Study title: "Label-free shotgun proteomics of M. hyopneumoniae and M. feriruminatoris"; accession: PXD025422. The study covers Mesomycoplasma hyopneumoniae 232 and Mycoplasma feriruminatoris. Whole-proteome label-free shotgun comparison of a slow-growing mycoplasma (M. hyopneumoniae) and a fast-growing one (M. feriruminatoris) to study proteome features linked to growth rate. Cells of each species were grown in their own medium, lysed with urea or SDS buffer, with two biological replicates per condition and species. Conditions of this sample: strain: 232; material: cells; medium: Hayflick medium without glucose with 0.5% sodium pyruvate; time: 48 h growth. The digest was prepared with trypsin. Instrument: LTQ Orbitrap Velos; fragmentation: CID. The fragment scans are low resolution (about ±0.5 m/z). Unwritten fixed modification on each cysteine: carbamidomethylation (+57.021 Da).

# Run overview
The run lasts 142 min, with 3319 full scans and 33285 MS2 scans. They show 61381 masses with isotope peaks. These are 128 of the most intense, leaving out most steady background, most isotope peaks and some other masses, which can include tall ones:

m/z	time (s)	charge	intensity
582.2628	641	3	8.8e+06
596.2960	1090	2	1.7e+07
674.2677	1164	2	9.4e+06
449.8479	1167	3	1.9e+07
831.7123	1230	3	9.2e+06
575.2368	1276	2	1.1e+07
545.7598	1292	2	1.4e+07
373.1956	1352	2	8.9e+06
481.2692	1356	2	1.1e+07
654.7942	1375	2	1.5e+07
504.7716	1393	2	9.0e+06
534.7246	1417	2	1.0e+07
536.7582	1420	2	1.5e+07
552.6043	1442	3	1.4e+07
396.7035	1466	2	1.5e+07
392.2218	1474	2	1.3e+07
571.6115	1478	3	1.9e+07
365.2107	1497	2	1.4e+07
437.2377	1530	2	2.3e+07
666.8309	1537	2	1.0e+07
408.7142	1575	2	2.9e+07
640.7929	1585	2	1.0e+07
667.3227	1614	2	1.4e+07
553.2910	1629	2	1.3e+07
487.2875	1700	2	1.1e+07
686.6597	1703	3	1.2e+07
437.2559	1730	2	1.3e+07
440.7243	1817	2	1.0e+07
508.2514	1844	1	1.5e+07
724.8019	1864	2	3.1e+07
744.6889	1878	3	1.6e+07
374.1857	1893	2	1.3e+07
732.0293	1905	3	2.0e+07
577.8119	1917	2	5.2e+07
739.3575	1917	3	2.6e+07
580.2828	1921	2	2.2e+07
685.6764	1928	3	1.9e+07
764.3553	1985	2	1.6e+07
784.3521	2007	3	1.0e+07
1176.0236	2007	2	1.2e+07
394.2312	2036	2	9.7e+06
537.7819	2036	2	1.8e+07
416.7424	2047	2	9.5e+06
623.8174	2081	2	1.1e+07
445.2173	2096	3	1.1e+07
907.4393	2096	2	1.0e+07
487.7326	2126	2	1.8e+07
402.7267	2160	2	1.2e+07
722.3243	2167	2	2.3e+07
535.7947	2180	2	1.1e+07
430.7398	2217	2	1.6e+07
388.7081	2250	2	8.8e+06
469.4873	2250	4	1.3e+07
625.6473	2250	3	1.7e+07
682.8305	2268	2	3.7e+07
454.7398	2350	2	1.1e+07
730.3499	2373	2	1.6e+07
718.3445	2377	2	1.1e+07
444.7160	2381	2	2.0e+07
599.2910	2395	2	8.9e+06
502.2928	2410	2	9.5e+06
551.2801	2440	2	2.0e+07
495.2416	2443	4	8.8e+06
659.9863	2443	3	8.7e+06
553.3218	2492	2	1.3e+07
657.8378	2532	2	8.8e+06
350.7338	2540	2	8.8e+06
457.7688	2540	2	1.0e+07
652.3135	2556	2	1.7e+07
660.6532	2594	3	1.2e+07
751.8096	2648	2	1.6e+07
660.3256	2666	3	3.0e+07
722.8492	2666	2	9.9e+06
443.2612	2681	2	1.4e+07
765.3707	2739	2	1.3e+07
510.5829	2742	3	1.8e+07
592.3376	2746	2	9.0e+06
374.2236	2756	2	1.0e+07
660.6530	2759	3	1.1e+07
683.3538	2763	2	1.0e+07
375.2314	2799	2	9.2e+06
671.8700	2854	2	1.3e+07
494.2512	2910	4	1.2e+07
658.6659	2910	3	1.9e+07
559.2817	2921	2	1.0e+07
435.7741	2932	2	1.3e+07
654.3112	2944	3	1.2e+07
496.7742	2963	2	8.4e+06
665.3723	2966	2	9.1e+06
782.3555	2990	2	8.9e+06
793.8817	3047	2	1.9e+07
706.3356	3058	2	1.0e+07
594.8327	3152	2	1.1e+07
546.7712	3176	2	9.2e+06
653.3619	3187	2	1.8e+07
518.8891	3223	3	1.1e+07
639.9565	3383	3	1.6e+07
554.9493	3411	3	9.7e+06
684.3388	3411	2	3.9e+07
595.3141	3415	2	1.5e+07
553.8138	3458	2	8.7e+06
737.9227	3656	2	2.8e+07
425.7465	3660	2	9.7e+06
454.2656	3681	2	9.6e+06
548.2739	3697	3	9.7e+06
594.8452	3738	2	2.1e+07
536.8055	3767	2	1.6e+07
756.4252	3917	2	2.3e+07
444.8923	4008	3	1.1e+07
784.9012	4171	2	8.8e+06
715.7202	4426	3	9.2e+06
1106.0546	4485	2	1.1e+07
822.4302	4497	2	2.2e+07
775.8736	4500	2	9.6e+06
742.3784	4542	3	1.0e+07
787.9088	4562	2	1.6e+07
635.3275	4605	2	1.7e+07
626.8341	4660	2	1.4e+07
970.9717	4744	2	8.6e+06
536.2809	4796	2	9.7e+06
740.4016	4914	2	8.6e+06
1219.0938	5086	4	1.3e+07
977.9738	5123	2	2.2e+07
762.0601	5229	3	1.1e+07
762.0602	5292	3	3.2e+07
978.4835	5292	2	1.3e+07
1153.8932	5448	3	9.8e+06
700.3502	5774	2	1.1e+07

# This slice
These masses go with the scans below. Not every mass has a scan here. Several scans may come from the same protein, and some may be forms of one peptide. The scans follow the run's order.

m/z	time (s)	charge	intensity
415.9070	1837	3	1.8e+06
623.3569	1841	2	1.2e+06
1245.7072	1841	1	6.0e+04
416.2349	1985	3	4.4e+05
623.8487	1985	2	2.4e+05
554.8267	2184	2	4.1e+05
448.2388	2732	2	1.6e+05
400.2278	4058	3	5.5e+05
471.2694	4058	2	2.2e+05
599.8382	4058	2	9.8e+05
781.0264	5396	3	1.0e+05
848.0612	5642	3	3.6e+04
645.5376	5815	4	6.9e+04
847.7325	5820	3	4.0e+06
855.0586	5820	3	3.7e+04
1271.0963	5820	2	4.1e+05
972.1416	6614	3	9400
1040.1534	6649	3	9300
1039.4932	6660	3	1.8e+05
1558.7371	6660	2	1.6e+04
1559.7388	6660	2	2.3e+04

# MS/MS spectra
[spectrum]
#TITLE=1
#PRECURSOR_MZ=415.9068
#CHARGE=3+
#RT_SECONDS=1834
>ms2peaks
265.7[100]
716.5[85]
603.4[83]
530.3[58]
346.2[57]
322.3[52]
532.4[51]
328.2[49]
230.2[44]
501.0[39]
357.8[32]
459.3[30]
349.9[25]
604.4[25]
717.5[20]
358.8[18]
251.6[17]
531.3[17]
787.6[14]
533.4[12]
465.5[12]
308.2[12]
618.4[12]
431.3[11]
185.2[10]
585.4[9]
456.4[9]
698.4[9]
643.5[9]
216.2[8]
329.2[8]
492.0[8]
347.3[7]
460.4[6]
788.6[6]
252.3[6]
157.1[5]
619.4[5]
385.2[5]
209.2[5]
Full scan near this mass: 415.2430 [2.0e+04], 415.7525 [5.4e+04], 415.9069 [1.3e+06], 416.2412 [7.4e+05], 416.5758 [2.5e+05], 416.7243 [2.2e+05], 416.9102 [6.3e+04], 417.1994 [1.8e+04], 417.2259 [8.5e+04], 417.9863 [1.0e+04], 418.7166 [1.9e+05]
Candidate peptides:
#1 HAHIALATNAVK, almost certain, 99%
From: NADH oxidase (NOxase) (nox, Q601A3, Mesomycoplasma hyopneumoniae)
Ions assigned: b2 at 209.2; y4++ at 216.2; b4++ at 230.2; b5++ at 265.7; b6++ at 322.3; b3-H2O at 328.2; b3 at 346.2; y7-H2O++ at 349.9; b7++ at 357.8; y8-H2O++ at 385.2; y4 at 431.3; b9-H2O++ at 456.4; b4 at 459.3; b4 isotope at 460.4; b9++ at 465.5; b10-H2O++ at 492.0; b10++ at 501.0; b5 at 530.3; b5 isotope at 531.3; y5 at 532.4; y5 isotope at 533.4; y6 at 603.4; y6 isotope at 604.4; b6 at 643.5; y7-H2O at 698.4; y7 at 716.5; y7 isotope at 717.5; y8 at 787.6; y8 isotope at 788.6

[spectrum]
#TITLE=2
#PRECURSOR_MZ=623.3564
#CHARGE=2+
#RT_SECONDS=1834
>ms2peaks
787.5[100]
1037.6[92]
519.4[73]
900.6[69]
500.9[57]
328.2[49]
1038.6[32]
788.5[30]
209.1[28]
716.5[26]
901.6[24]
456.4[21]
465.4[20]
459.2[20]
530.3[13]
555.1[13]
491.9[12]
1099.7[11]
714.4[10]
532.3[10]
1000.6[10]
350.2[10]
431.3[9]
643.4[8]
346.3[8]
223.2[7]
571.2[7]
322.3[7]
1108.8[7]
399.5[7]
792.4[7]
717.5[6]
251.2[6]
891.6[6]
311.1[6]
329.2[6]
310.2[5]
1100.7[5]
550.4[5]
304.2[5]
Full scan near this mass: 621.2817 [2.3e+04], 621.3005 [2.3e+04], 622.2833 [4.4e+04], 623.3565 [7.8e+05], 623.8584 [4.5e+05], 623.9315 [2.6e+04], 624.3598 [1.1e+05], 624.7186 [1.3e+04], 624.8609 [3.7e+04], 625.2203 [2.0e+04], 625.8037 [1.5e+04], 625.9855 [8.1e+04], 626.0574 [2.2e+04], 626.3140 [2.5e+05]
The same neutral mass as scan 1, in a different charge state and at about the same time. The peaks in common include scan 1's b6, b6++, b9++, b10++, y4, y5, y7 and y8.
Candidate peptides:
#1 HAHIALATNAVK, almost certain, 99%
From: NADH oxidase (NOxase) (nox, Q601A3, Mesomycoplasma hyopneumoniae)
Ions assigned: b2 at 209.1; b6++ at 322.3; b3-H2O at 328.2; b3 at 346.3; y4 at 431.3; b9-H2O++ at 456.4; b4 at 459.2; b9++ at 465.4; b10++ at 500.9; y10++ at 519.4; b5 at 530.3; y5 at 532.3; b11++ at 550.4; y11++ at 555.1; b6 at 643.4; b7 at 714.4; y7 at 716.5; y7 isotope at 717.5; y8 at 787.5; y8 isotope at 788.5; y9 at 900.6; y9 isotope at 901.6; b10 at 1000.6; y10 at 1037.6; y10 isotope at 1038.6; b11 at 1099.7; b11 isotope at 1100.7; y11 at 1108.8

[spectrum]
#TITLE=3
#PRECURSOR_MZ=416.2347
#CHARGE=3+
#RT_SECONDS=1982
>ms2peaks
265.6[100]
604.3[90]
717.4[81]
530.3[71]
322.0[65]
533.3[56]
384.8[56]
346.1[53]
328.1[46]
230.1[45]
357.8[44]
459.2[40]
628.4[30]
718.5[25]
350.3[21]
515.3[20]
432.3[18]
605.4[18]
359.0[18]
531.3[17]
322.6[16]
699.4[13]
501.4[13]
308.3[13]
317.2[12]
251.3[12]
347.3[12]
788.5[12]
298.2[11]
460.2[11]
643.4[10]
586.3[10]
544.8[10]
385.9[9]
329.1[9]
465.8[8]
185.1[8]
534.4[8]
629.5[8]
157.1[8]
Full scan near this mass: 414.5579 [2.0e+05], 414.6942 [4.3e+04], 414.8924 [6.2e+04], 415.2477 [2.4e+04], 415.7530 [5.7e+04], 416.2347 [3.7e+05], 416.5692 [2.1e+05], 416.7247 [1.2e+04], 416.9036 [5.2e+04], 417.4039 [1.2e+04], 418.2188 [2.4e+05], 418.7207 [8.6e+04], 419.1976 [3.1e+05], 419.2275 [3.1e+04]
Relative to scan 1, this peptide measures about 0.98 Da heavier. Recurring here: that scan's b4++, b5, b5++, b6, b6++, b7++, b9++ and b10++.
Candidate peptides:
#1 HAHIALATN[Deamidated]AVK, almost certain, 99%
From: NADH oxidase (NOxase) (nox, Q601A3, Mesomycoplasma hyopneumoniae)
Ions assigned: b4++ at 230.1; b5++ at 265.6; y3 at 317.2; b6++ at 322.0; b3-H2O at 328.1; b3 at 346.1; y7-H2O++ at 350.3; b7++ at 357.8; y4 at 432.3; b4 at 459.2; b4 isotope at 460.2; b9++ at 465.8; b10++ at 501.4; y5-H2O at 515.3; b5 at 530.3; b5 isotope at 531.3; y5 at 533.3; y5 isotope at 534.4; y6-H2O at 586.3; y6 at 604.3; y6 isotope at 605.4; b6 at 643.4; y7-H2O at 699.4; y7 at 717.4; y7 isotope at 718.5; y8 at 788.5

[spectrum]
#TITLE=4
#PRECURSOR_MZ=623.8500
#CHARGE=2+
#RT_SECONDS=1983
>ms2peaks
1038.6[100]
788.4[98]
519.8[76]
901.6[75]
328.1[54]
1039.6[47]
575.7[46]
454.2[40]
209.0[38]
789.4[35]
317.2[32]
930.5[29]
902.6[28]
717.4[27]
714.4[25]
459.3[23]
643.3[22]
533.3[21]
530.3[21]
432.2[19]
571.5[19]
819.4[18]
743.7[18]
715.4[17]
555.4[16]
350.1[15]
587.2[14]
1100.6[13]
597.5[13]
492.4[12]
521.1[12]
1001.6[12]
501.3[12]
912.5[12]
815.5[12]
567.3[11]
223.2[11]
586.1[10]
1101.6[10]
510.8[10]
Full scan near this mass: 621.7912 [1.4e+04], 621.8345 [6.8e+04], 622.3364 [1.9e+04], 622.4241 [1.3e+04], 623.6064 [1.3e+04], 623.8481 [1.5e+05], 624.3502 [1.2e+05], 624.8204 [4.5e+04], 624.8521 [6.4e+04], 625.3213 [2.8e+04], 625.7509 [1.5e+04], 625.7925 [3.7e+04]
Same neutral mass as scan 3, at another charge and at about the same time. The peaks in common include that scan's b5, b6, b10++, y3, y4, y5, y7 and y8.
Candidate peptides:
#1 HAHIALATN[Deamidated]AVK, almost certain, 99%
From: NADH oxidase (NOxase) (nox, Q601A3, Mesomycoplasma hyopneumoniae)
Ions assigned: b2 at 209.0; y3 at 317.2; b3-H2O at 328.1; y4 at 432.2; b4 at 459.3; b10++ at 501.3; y10++ at 519.8; b5 at 530.3; y5 at 533.3; y11++ at 555.4; b6 at 643.3; b7 at 714.4; y7 at 717.4; y8 at 788.4; y8 isotope at 789.4; b8 at 815.5; y9 at 901.6; y9 isotope at 902.6; b9-H2O at 912.5; b9 at 930.5; b10 at 1001.6; y10 at 1038.6; y10 isotope at 1039.6; b11 at 1100.6; b11 isotope at 1101.6

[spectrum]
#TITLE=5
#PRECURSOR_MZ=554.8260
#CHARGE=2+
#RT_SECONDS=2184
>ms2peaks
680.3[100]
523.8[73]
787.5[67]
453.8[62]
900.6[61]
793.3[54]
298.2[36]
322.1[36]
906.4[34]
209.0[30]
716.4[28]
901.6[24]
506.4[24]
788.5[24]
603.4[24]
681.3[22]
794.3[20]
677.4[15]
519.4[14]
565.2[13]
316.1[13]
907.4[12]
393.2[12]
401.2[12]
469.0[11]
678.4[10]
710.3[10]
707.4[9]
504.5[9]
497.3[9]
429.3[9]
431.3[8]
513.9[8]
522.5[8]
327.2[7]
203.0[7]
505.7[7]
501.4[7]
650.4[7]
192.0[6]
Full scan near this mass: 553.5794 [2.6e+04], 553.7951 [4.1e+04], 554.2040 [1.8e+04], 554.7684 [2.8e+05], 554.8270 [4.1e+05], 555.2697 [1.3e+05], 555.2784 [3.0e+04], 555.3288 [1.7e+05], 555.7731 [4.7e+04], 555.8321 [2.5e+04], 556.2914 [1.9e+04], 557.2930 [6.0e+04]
Against scan 2, this peptide measures about 137.06 Da lighter. Recurring here: that scan's y4, y7, y8, y9 and y10++. Moved by the same mass: that scan's b3 to 209.0 (b2 here), b4 to 322.1 (b3 here), b5 to 393.2 (b4 here), b6 to 506.4 (b5 here).
Candidate peptides:
#1 AHIALATNAVK, almost certain, 99%
From: NADH oxidase (NOxase) (nox, Q601A3, Mesomycoplasma hyopneumoniae)
Ions assigned: b2-NH3 at 192.0; b2 at 209.0; b3 at 322.1; b4 at 393.2; y4 at 431.3; b5 at 506.4; y10++ at 519.4; y6 at 603.4; a7 at 650.4; y7 at 716.4; y8 at 787.5; y8 isotope at 788.5; y9 at 900.6; y9 isotope at 901.6

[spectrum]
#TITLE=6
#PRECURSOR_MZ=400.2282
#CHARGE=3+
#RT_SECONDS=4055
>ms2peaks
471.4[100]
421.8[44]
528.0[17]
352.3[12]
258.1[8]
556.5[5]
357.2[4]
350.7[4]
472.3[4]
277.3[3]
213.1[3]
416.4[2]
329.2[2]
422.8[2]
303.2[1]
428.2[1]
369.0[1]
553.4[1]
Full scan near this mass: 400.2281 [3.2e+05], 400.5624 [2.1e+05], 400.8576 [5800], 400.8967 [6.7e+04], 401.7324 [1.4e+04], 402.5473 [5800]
Candidate peptides:
#1 SGIVAAFHLAGR, almost certain, 99%
From: NADH oxidase (NOxase) (nox, Q601A3, Mesomycoplasma hyopneumoniae)
Ions assigned: b3 at 258.1; y5++ at 277.3; y3 at 303.2; y6++ at 350.7; y10+++ at 352.3; b4 at 357.2; y4 at 416.4; y8++ at 421.8; b5 at 428.2; y9++ at 471.4; y10++ at 528.0; y11++ at 556.5

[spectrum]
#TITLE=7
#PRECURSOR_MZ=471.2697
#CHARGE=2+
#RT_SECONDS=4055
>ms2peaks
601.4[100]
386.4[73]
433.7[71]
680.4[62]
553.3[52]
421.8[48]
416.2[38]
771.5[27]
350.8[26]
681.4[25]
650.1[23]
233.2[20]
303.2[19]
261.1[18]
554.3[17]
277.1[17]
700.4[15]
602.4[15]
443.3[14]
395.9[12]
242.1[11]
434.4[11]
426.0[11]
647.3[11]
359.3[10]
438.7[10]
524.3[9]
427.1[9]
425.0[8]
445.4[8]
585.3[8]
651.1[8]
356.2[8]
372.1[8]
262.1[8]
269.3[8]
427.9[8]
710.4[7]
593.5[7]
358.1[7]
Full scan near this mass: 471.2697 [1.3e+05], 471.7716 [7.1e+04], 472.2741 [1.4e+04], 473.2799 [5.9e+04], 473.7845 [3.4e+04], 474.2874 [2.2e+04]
Against scan 6, the neutral mass is about 257.14 Da lighter. The two peak together, so the shorter may have broken off the longer in the ion source. Shared peaks include that scan's y3, y4, y5++, y6++ and y8++.
Candidate peptides:
#1 VAAFHLAGR, almost certain, 99%
From: NADH oxidase (NOxase) (nox, Q601A3, Mesomycoplasma hyopneumoniae)
Ions assigned: b3 at 242.1; y5++ at 277.1; y3 at 303.2; y6++ at 350.8; y7++ at 386.4; y4 at 416.2; y8++ at 421.8; y5 at 553.3; y5 isotope at 554.3; y6 at 700.4; b7 at 710.4; y7 at 771.5

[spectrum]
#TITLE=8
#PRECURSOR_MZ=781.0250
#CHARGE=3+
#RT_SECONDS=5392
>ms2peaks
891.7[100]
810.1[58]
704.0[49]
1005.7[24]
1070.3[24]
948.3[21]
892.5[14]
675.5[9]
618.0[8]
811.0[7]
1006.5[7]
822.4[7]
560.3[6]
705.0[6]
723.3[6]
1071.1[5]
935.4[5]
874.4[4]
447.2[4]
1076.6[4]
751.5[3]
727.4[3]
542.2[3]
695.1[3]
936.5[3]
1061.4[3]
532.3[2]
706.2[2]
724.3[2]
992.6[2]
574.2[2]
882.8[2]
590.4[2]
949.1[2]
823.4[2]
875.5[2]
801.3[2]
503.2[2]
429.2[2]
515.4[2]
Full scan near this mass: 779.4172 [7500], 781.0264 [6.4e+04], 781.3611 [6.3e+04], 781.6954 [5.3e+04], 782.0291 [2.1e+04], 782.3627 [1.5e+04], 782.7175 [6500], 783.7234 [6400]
Candidate peptides:
#1 SDEDLYVIGDSAAMFHNVTEK, almost certain, 99%
From: NADH oxidase (NOxase) (nox, Q601A3, Mesomycoplasma hyopneumoniae)
Ions assigned: b4 at 447.2; b5-H2O at 542.2; b5 at 560.3; y10++ at 574.2; y5 at 590.4; y11++ at 618.0; y12++ at 675.5; y13++ at 704.0; b6 at 723.3; b6 isotope at 724.3; y6 at 727.4; y15++ at 810.1; b7 at 822.4; b7 isotope at 823.4; y7 at 874.4; y7 isotope at 875.5; y16++ at 891.7; b8 at 935.4; b8 isotope at 936.5; y17++ at 948.3; b9 at 992.6; y18++ or y8 at 1005.7; y19++ at 1070.3; y9 at 1076.6

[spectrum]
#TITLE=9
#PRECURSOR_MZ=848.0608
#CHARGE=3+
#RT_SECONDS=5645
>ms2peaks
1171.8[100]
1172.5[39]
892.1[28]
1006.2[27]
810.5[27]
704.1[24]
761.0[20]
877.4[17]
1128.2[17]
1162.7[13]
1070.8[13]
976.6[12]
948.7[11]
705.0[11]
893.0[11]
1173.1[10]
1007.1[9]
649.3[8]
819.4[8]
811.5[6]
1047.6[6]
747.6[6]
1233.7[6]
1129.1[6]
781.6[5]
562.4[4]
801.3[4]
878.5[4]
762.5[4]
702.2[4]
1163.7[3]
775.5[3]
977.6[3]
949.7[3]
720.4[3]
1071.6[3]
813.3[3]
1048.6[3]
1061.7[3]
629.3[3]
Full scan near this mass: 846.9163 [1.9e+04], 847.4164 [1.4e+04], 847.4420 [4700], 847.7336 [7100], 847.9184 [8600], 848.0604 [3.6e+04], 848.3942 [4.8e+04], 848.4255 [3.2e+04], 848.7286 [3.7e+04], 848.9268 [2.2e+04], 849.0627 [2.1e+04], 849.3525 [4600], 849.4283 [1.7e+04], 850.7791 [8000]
Compared with scan 8, this peptide measures about 201.11 Da heavier. The peaks in common include scan 8's y13++, y15++, y16++, y17++ and y19++.
Candidate peptides:
#1 SLSDEDLYVIGDSAAMFHN[Deamidated]VTEK, more likely than not, 70%
From: NADH oxidase (NOxase) (nox, Q601A3, Mesomycoplasma hyopneumoniae), if the peptide is right
Ions assigned: b6-H2O at 629.3; y13++ at 704.1; y14++ at 761.0; y15++ at 810.5; y16++ at 892.1; y17++ at 948.7; b18++ at 976.6; y18++ at 1006.2; y19++ at 1070.8; y20++ at 1128.2; y21-H2O++ at 1162.7; y21++ at 1171.8

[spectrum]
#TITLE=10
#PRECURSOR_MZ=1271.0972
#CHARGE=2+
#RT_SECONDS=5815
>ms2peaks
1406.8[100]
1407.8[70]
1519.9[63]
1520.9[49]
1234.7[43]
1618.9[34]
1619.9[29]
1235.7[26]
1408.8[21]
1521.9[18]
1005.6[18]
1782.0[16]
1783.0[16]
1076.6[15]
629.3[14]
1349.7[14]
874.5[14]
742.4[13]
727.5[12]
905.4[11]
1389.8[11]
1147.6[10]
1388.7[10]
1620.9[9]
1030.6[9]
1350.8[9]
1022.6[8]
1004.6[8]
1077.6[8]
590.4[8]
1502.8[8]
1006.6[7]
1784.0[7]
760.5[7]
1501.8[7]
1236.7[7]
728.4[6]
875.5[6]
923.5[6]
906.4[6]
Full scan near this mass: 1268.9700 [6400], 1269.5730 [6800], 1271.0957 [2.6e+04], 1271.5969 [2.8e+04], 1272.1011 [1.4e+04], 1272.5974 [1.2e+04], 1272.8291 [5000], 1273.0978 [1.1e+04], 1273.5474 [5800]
Against scan 8, the neutral mass is about 200.13 Da heavier. The peaks in common include that scan's y5, y6, y7 and y9. Shifted by that mass: that scan's b6 to 923.5 (b8 here), b7 to 1022.6 (b9 here).
Candidate peptides:
#1 SLSDEDLYVIGDSAAMFHNVTEK, almost certain, 99%
From: NADH oxidase (NOxase) (nox, Q601A3, Mesomycoplasma hyopneumoniae)
Ions assigned: y5 at 590.4; b6-H2O at 629.3; y6 at 727.5; y6 isotope at 728.4; b7-H2O at 742.4; y7 at 874.5; y7 isotope at 875.5; b8-H2O at 905.4; b8-H2O isotope at 906.4; b8 at 923.5; b9-H2O at 1004.6; y8 at 1005.6; y8 isotope at 1006.6; b9 at 1022.6; y9 at 1076.6; y9 isotope at 1077.6; y10 at 1147.6; y11 at 1234.7; y11 isotope at 1235.7; y12 at 1349.7; y12 isotope at 1350.8; y13-H2O at 1388.7; y13-NH3 at 1389.8; y13 at 1406.8; y13 isotope at 1407.8; y14-H2O at 1501.8; y14-NH3 at 1502.8; y14 at 1519.9; y14 isotope at 1520.9; y15 at 1618.9; y15 isotope at 1619.9; y16 at 1782.0; y16 isotope at 1783.0

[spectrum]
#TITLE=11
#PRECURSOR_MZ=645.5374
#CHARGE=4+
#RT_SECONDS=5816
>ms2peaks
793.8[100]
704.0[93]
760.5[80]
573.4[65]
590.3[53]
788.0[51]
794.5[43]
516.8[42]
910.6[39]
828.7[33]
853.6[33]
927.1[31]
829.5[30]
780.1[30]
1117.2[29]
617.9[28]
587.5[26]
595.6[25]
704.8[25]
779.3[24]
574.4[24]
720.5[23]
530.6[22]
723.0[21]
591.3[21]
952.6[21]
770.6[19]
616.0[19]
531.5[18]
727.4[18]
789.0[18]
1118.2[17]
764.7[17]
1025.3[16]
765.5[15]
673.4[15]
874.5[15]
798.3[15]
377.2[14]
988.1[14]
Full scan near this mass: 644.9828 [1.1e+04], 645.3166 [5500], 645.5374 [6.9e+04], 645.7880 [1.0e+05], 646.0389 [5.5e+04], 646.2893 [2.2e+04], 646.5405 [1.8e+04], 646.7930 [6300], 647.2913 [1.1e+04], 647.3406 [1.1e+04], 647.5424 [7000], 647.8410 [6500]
Candidate peptides: no peptide assigned

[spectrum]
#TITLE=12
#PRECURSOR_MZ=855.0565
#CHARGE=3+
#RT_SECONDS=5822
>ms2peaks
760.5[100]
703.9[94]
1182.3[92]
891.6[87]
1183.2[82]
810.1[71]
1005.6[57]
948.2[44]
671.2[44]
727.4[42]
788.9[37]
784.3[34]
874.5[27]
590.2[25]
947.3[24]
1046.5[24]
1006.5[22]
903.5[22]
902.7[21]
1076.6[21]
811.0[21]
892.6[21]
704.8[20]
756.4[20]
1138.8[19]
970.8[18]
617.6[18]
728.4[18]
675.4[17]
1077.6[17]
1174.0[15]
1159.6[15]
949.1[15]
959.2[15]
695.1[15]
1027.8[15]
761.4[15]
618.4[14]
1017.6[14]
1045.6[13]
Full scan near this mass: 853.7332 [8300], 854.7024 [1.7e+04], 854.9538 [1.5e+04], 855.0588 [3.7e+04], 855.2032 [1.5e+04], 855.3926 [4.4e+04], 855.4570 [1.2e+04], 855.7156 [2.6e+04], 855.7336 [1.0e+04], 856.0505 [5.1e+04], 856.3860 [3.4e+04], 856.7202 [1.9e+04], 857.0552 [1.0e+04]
Compared with scan 10, the neutral mass is about 21.97 Da heavier. Shared peaks include scan 10's y6, y7 and y9.
Candidate peptides:
#1 SLSDEDLYVIGDSAAMFHNVTEK with a sodium ion in place of a proton (+21.982 Da); the site is not settled, highly likely, 90%
From: NADH oxidase (NOxase) (nox, Q601A3, Mesomycoplasma hyopneumoniae)
Ions assigned: y12++ at 675.4; y13++ at 703.9; y6 at 727.4; y6 isotope at 728.4; y14++ at 760.5; y15++ at 810.1; y7 at 874.5; y16++ at 891.6; y17++ at 948.2; y8 or y18++ at 1005.6; y9 at 1076.6; y9 isotope at 1077.6; y20++ at 1138.8; y21++ at 1182.3

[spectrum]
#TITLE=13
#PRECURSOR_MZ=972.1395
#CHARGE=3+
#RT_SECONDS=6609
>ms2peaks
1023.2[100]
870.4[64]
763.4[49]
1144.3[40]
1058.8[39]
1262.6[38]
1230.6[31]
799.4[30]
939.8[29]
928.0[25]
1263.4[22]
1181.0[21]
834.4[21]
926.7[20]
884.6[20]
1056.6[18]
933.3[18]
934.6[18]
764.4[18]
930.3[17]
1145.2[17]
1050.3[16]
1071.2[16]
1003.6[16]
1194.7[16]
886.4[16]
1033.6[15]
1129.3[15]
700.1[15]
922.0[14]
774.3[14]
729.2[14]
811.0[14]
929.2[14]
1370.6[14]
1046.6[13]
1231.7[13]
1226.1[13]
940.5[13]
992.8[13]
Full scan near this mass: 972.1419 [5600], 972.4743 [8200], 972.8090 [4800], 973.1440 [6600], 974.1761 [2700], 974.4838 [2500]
Candidate peptides:
#1 IPFPGYVGTNAISVFGFNYASTGYSER, about even, 60%
From: NADH oxidase (NOxase) (nox, Q601A3, Mesomycoplasma hyopneumoniae), if the peptide is right
Ions assigned: b14-H2O++ at 700.1; b7 at 774.3; y7 at 799.4; b16++ at 811.0; y8 at 870.4; b17++ at 884.6; b19++ at 1023.2; y9 at 1033.6; b10 at 1046.6; b20++ at 1058.8; y20++ at 1071.2; b23++ at 1181.0; b12 or y23++ at 1230.6; b24++ at 1262.6; b26++ at 1370.6

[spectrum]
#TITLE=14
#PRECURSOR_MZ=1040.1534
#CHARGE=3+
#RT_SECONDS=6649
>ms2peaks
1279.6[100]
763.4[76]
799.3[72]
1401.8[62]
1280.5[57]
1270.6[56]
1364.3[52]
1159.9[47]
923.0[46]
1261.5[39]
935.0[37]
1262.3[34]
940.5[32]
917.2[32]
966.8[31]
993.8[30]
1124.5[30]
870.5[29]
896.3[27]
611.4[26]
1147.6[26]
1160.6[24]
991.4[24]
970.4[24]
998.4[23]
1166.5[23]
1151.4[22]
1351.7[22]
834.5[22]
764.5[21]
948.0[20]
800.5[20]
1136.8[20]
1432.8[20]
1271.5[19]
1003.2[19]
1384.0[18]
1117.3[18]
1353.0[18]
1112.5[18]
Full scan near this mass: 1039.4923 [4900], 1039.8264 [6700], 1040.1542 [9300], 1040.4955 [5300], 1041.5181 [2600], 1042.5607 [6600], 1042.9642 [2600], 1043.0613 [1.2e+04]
Candidate peptides:
#1 SDIPFPGYVGTN[Deamidated]AISVFGFNYASTGYSER selected as M+1, about even, 45%
From: NADH oxidase (NOxase) (nox, Q601A3, Mesomycoplasma hyopneumoniae), if the peptide is right
Ions assigned: y5 at 611.4; y7 or y14++ at 799.3; y8 at 870.5; y17++ at 935.0; b21++ at 1124.5; y10 at 1147.6; b22-H2O++ at 1151.4; b22++ at 1159.9; y24++ at 1279.6; y12 at 1351.7; b26++ at 1364.3; y26++ at 1401.8

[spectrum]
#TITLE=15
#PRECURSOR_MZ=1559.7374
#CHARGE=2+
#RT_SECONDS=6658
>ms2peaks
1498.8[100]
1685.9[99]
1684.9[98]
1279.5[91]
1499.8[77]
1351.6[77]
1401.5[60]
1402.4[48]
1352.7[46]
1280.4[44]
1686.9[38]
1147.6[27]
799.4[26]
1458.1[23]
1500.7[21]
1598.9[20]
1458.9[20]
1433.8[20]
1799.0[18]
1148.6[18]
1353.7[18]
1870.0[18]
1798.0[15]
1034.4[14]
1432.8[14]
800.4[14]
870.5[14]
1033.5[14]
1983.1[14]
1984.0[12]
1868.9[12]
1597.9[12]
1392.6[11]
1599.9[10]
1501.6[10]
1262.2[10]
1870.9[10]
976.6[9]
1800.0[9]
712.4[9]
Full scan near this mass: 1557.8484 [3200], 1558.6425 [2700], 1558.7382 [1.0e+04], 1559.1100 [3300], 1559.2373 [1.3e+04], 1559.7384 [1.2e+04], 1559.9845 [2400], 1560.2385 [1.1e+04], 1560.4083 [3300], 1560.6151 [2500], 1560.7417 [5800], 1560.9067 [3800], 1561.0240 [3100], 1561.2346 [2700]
Candidate peptides:
#1 SDIPFPGYVGTNAISVFGFN[Deamidated]YASTGYSER selected as M+1, about even, 55%
#2 SDIPFPGYVGTNAISVFGFNYASTGYSER selected as M+2, less likely, 25%
#3 SDIPFPGYVGTN[Deamidated]AISVFGFNYASTGYSER selected as M+1, less likely, 10%
From: NADH oxidase (NOxase) (nox, Q601A3, Mesomycoplasma hyopneumoniae)
Ions assigned for the first candidate: y6 at 712.4; y7 at 799.4; y7 isotope at 800.4; y8 at 870.5; b9 at 976.6; y9 or b10 at 1033.5; y10 at 1148.6; y24++ at 1279.5; y26++ at 1401.5; b14 at 1432.8; y13 at 1499.8; y13 isotope at 1500.7; y14 at 1598.9; y14 isotope at 1599.9; y15 at 1685.9; y15 isotope at 1686.9; y16 at 1799.0; y16 isotope at 1800.0; y17 at 1870.0; y17 isotope at 1870.9; y18 at 1984.0

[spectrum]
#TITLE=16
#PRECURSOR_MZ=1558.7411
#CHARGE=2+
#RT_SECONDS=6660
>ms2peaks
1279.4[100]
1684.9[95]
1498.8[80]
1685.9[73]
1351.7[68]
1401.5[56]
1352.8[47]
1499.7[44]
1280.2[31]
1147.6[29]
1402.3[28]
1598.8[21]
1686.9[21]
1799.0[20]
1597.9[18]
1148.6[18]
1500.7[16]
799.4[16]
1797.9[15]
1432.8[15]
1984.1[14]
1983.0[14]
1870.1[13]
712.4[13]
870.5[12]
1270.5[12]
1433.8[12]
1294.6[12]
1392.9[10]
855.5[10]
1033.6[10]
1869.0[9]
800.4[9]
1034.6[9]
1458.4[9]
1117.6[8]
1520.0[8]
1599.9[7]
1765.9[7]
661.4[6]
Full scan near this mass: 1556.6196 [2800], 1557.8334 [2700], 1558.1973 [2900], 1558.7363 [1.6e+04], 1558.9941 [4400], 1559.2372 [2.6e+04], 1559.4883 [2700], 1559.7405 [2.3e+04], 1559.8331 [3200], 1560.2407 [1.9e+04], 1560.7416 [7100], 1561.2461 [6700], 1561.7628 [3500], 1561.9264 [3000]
Candidate peptides:
#1 SDIPFPGYVGTNAISVFGFNYASTGYSER, almost certain, 99%
From: NADH oxidase (NOxase) (nox, Q601A3, Mesomycoplasma hyopneumoniae)
Ions assigned: y6 at 712.4; y7 at 799.4; y7 isotope at 800.4; y8 at 870.5; b10 or y9 at 1033.6; b11-NH3 at 1117.6; y10 at 1147.6; y10 isotope at 1148.6; y24++ at 1279.4; y11 at 1294.6; y12 at 1351.7; y12 isotope at 1352.8; y26++ at 1401.5; b14 at 1432.8; b14 isotope at 1433.8; y13 at 1498.8; y13 isotope at 1499.7; y14 at 1597.9; y14 isotope at 1598.8; y15 at 1684.9; y15 isotope at 1685.9; b17 at 1765.9; y16 at 1797.9; y16 isotope at 1799.0; y17 at 1869.0; y17 isotope at 1870.1; y18 at 1983.0; y18 isotope at 1984.1

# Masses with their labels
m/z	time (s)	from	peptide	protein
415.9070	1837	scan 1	HAHIALATNAVK	nox
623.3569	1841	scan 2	HAHIALATNAVK	nox
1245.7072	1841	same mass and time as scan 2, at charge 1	HAHIALATNAVK	nox
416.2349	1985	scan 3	HAHIALATN[Deamidated]AVK	nox
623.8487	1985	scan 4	HAHIALATN[Deamidated]AVK	nox
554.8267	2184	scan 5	AHIALATNAVK	nox
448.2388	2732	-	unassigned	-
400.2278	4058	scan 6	SGIVAAFHLAGR	nox
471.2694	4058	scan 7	VAAFHLAGR	nox
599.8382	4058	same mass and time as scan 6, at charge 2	SGIVAAFHLAGR	nox
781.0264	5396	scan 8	SDEDLYVIGDSAAMFHNVTEK	nox
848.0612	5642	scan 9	SLSDEDLYVIGDSAAMFHN[Deamidated]VTEK (uncertain)	nox, if the peptide is right
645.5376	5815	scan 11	unassigned	-
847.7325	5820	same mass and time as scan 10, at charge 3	SLSDEDLYVIGDSAAMFHNVTEK	nox
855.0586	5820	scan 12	SLSDEDLYVIGDSAAMFHNVTEK + a sodium ion in place of a proton (+21.982 Da) (site open)	nox
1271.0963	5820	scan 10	SLSDEDLYVIGDSAAMFHNVTEK	nox
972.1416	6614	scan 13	IPFPGYVGTNAISVFGFNYASTGYSER (uncertain)	nox, if the peptide is right
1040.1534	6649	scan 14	SDIPFPGYVGTN[Deamidated]AISVFGFNYASTGYSER selected as M+1 (only a guess)	nox, if the peptide is right
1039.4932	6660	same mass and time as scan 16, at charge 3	SDIPFPGYVGTNAISVFGFNYASTGYSER	nox
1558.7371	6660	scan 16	SDIPFPGYVGTNAISVFGFNYASTGYSER	nox
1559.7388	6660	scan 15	SDIPFPGYVGTNAISVFGFN[Deamidated]YASTGYSER selected as M+1 (uncertain)	nox

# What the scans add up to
- Scans 1, 2, 3, 4, 5, 6, 7, 8, 10, 12, 15 and 16: 7 peptides of NADH oxidase (NOxase) (nox, Q601A3, Mesomycoplasma hyopneumoniae). These scans cover residues 273-348 of its 460 residues. Scans 9, 13 and 14 may belong here too.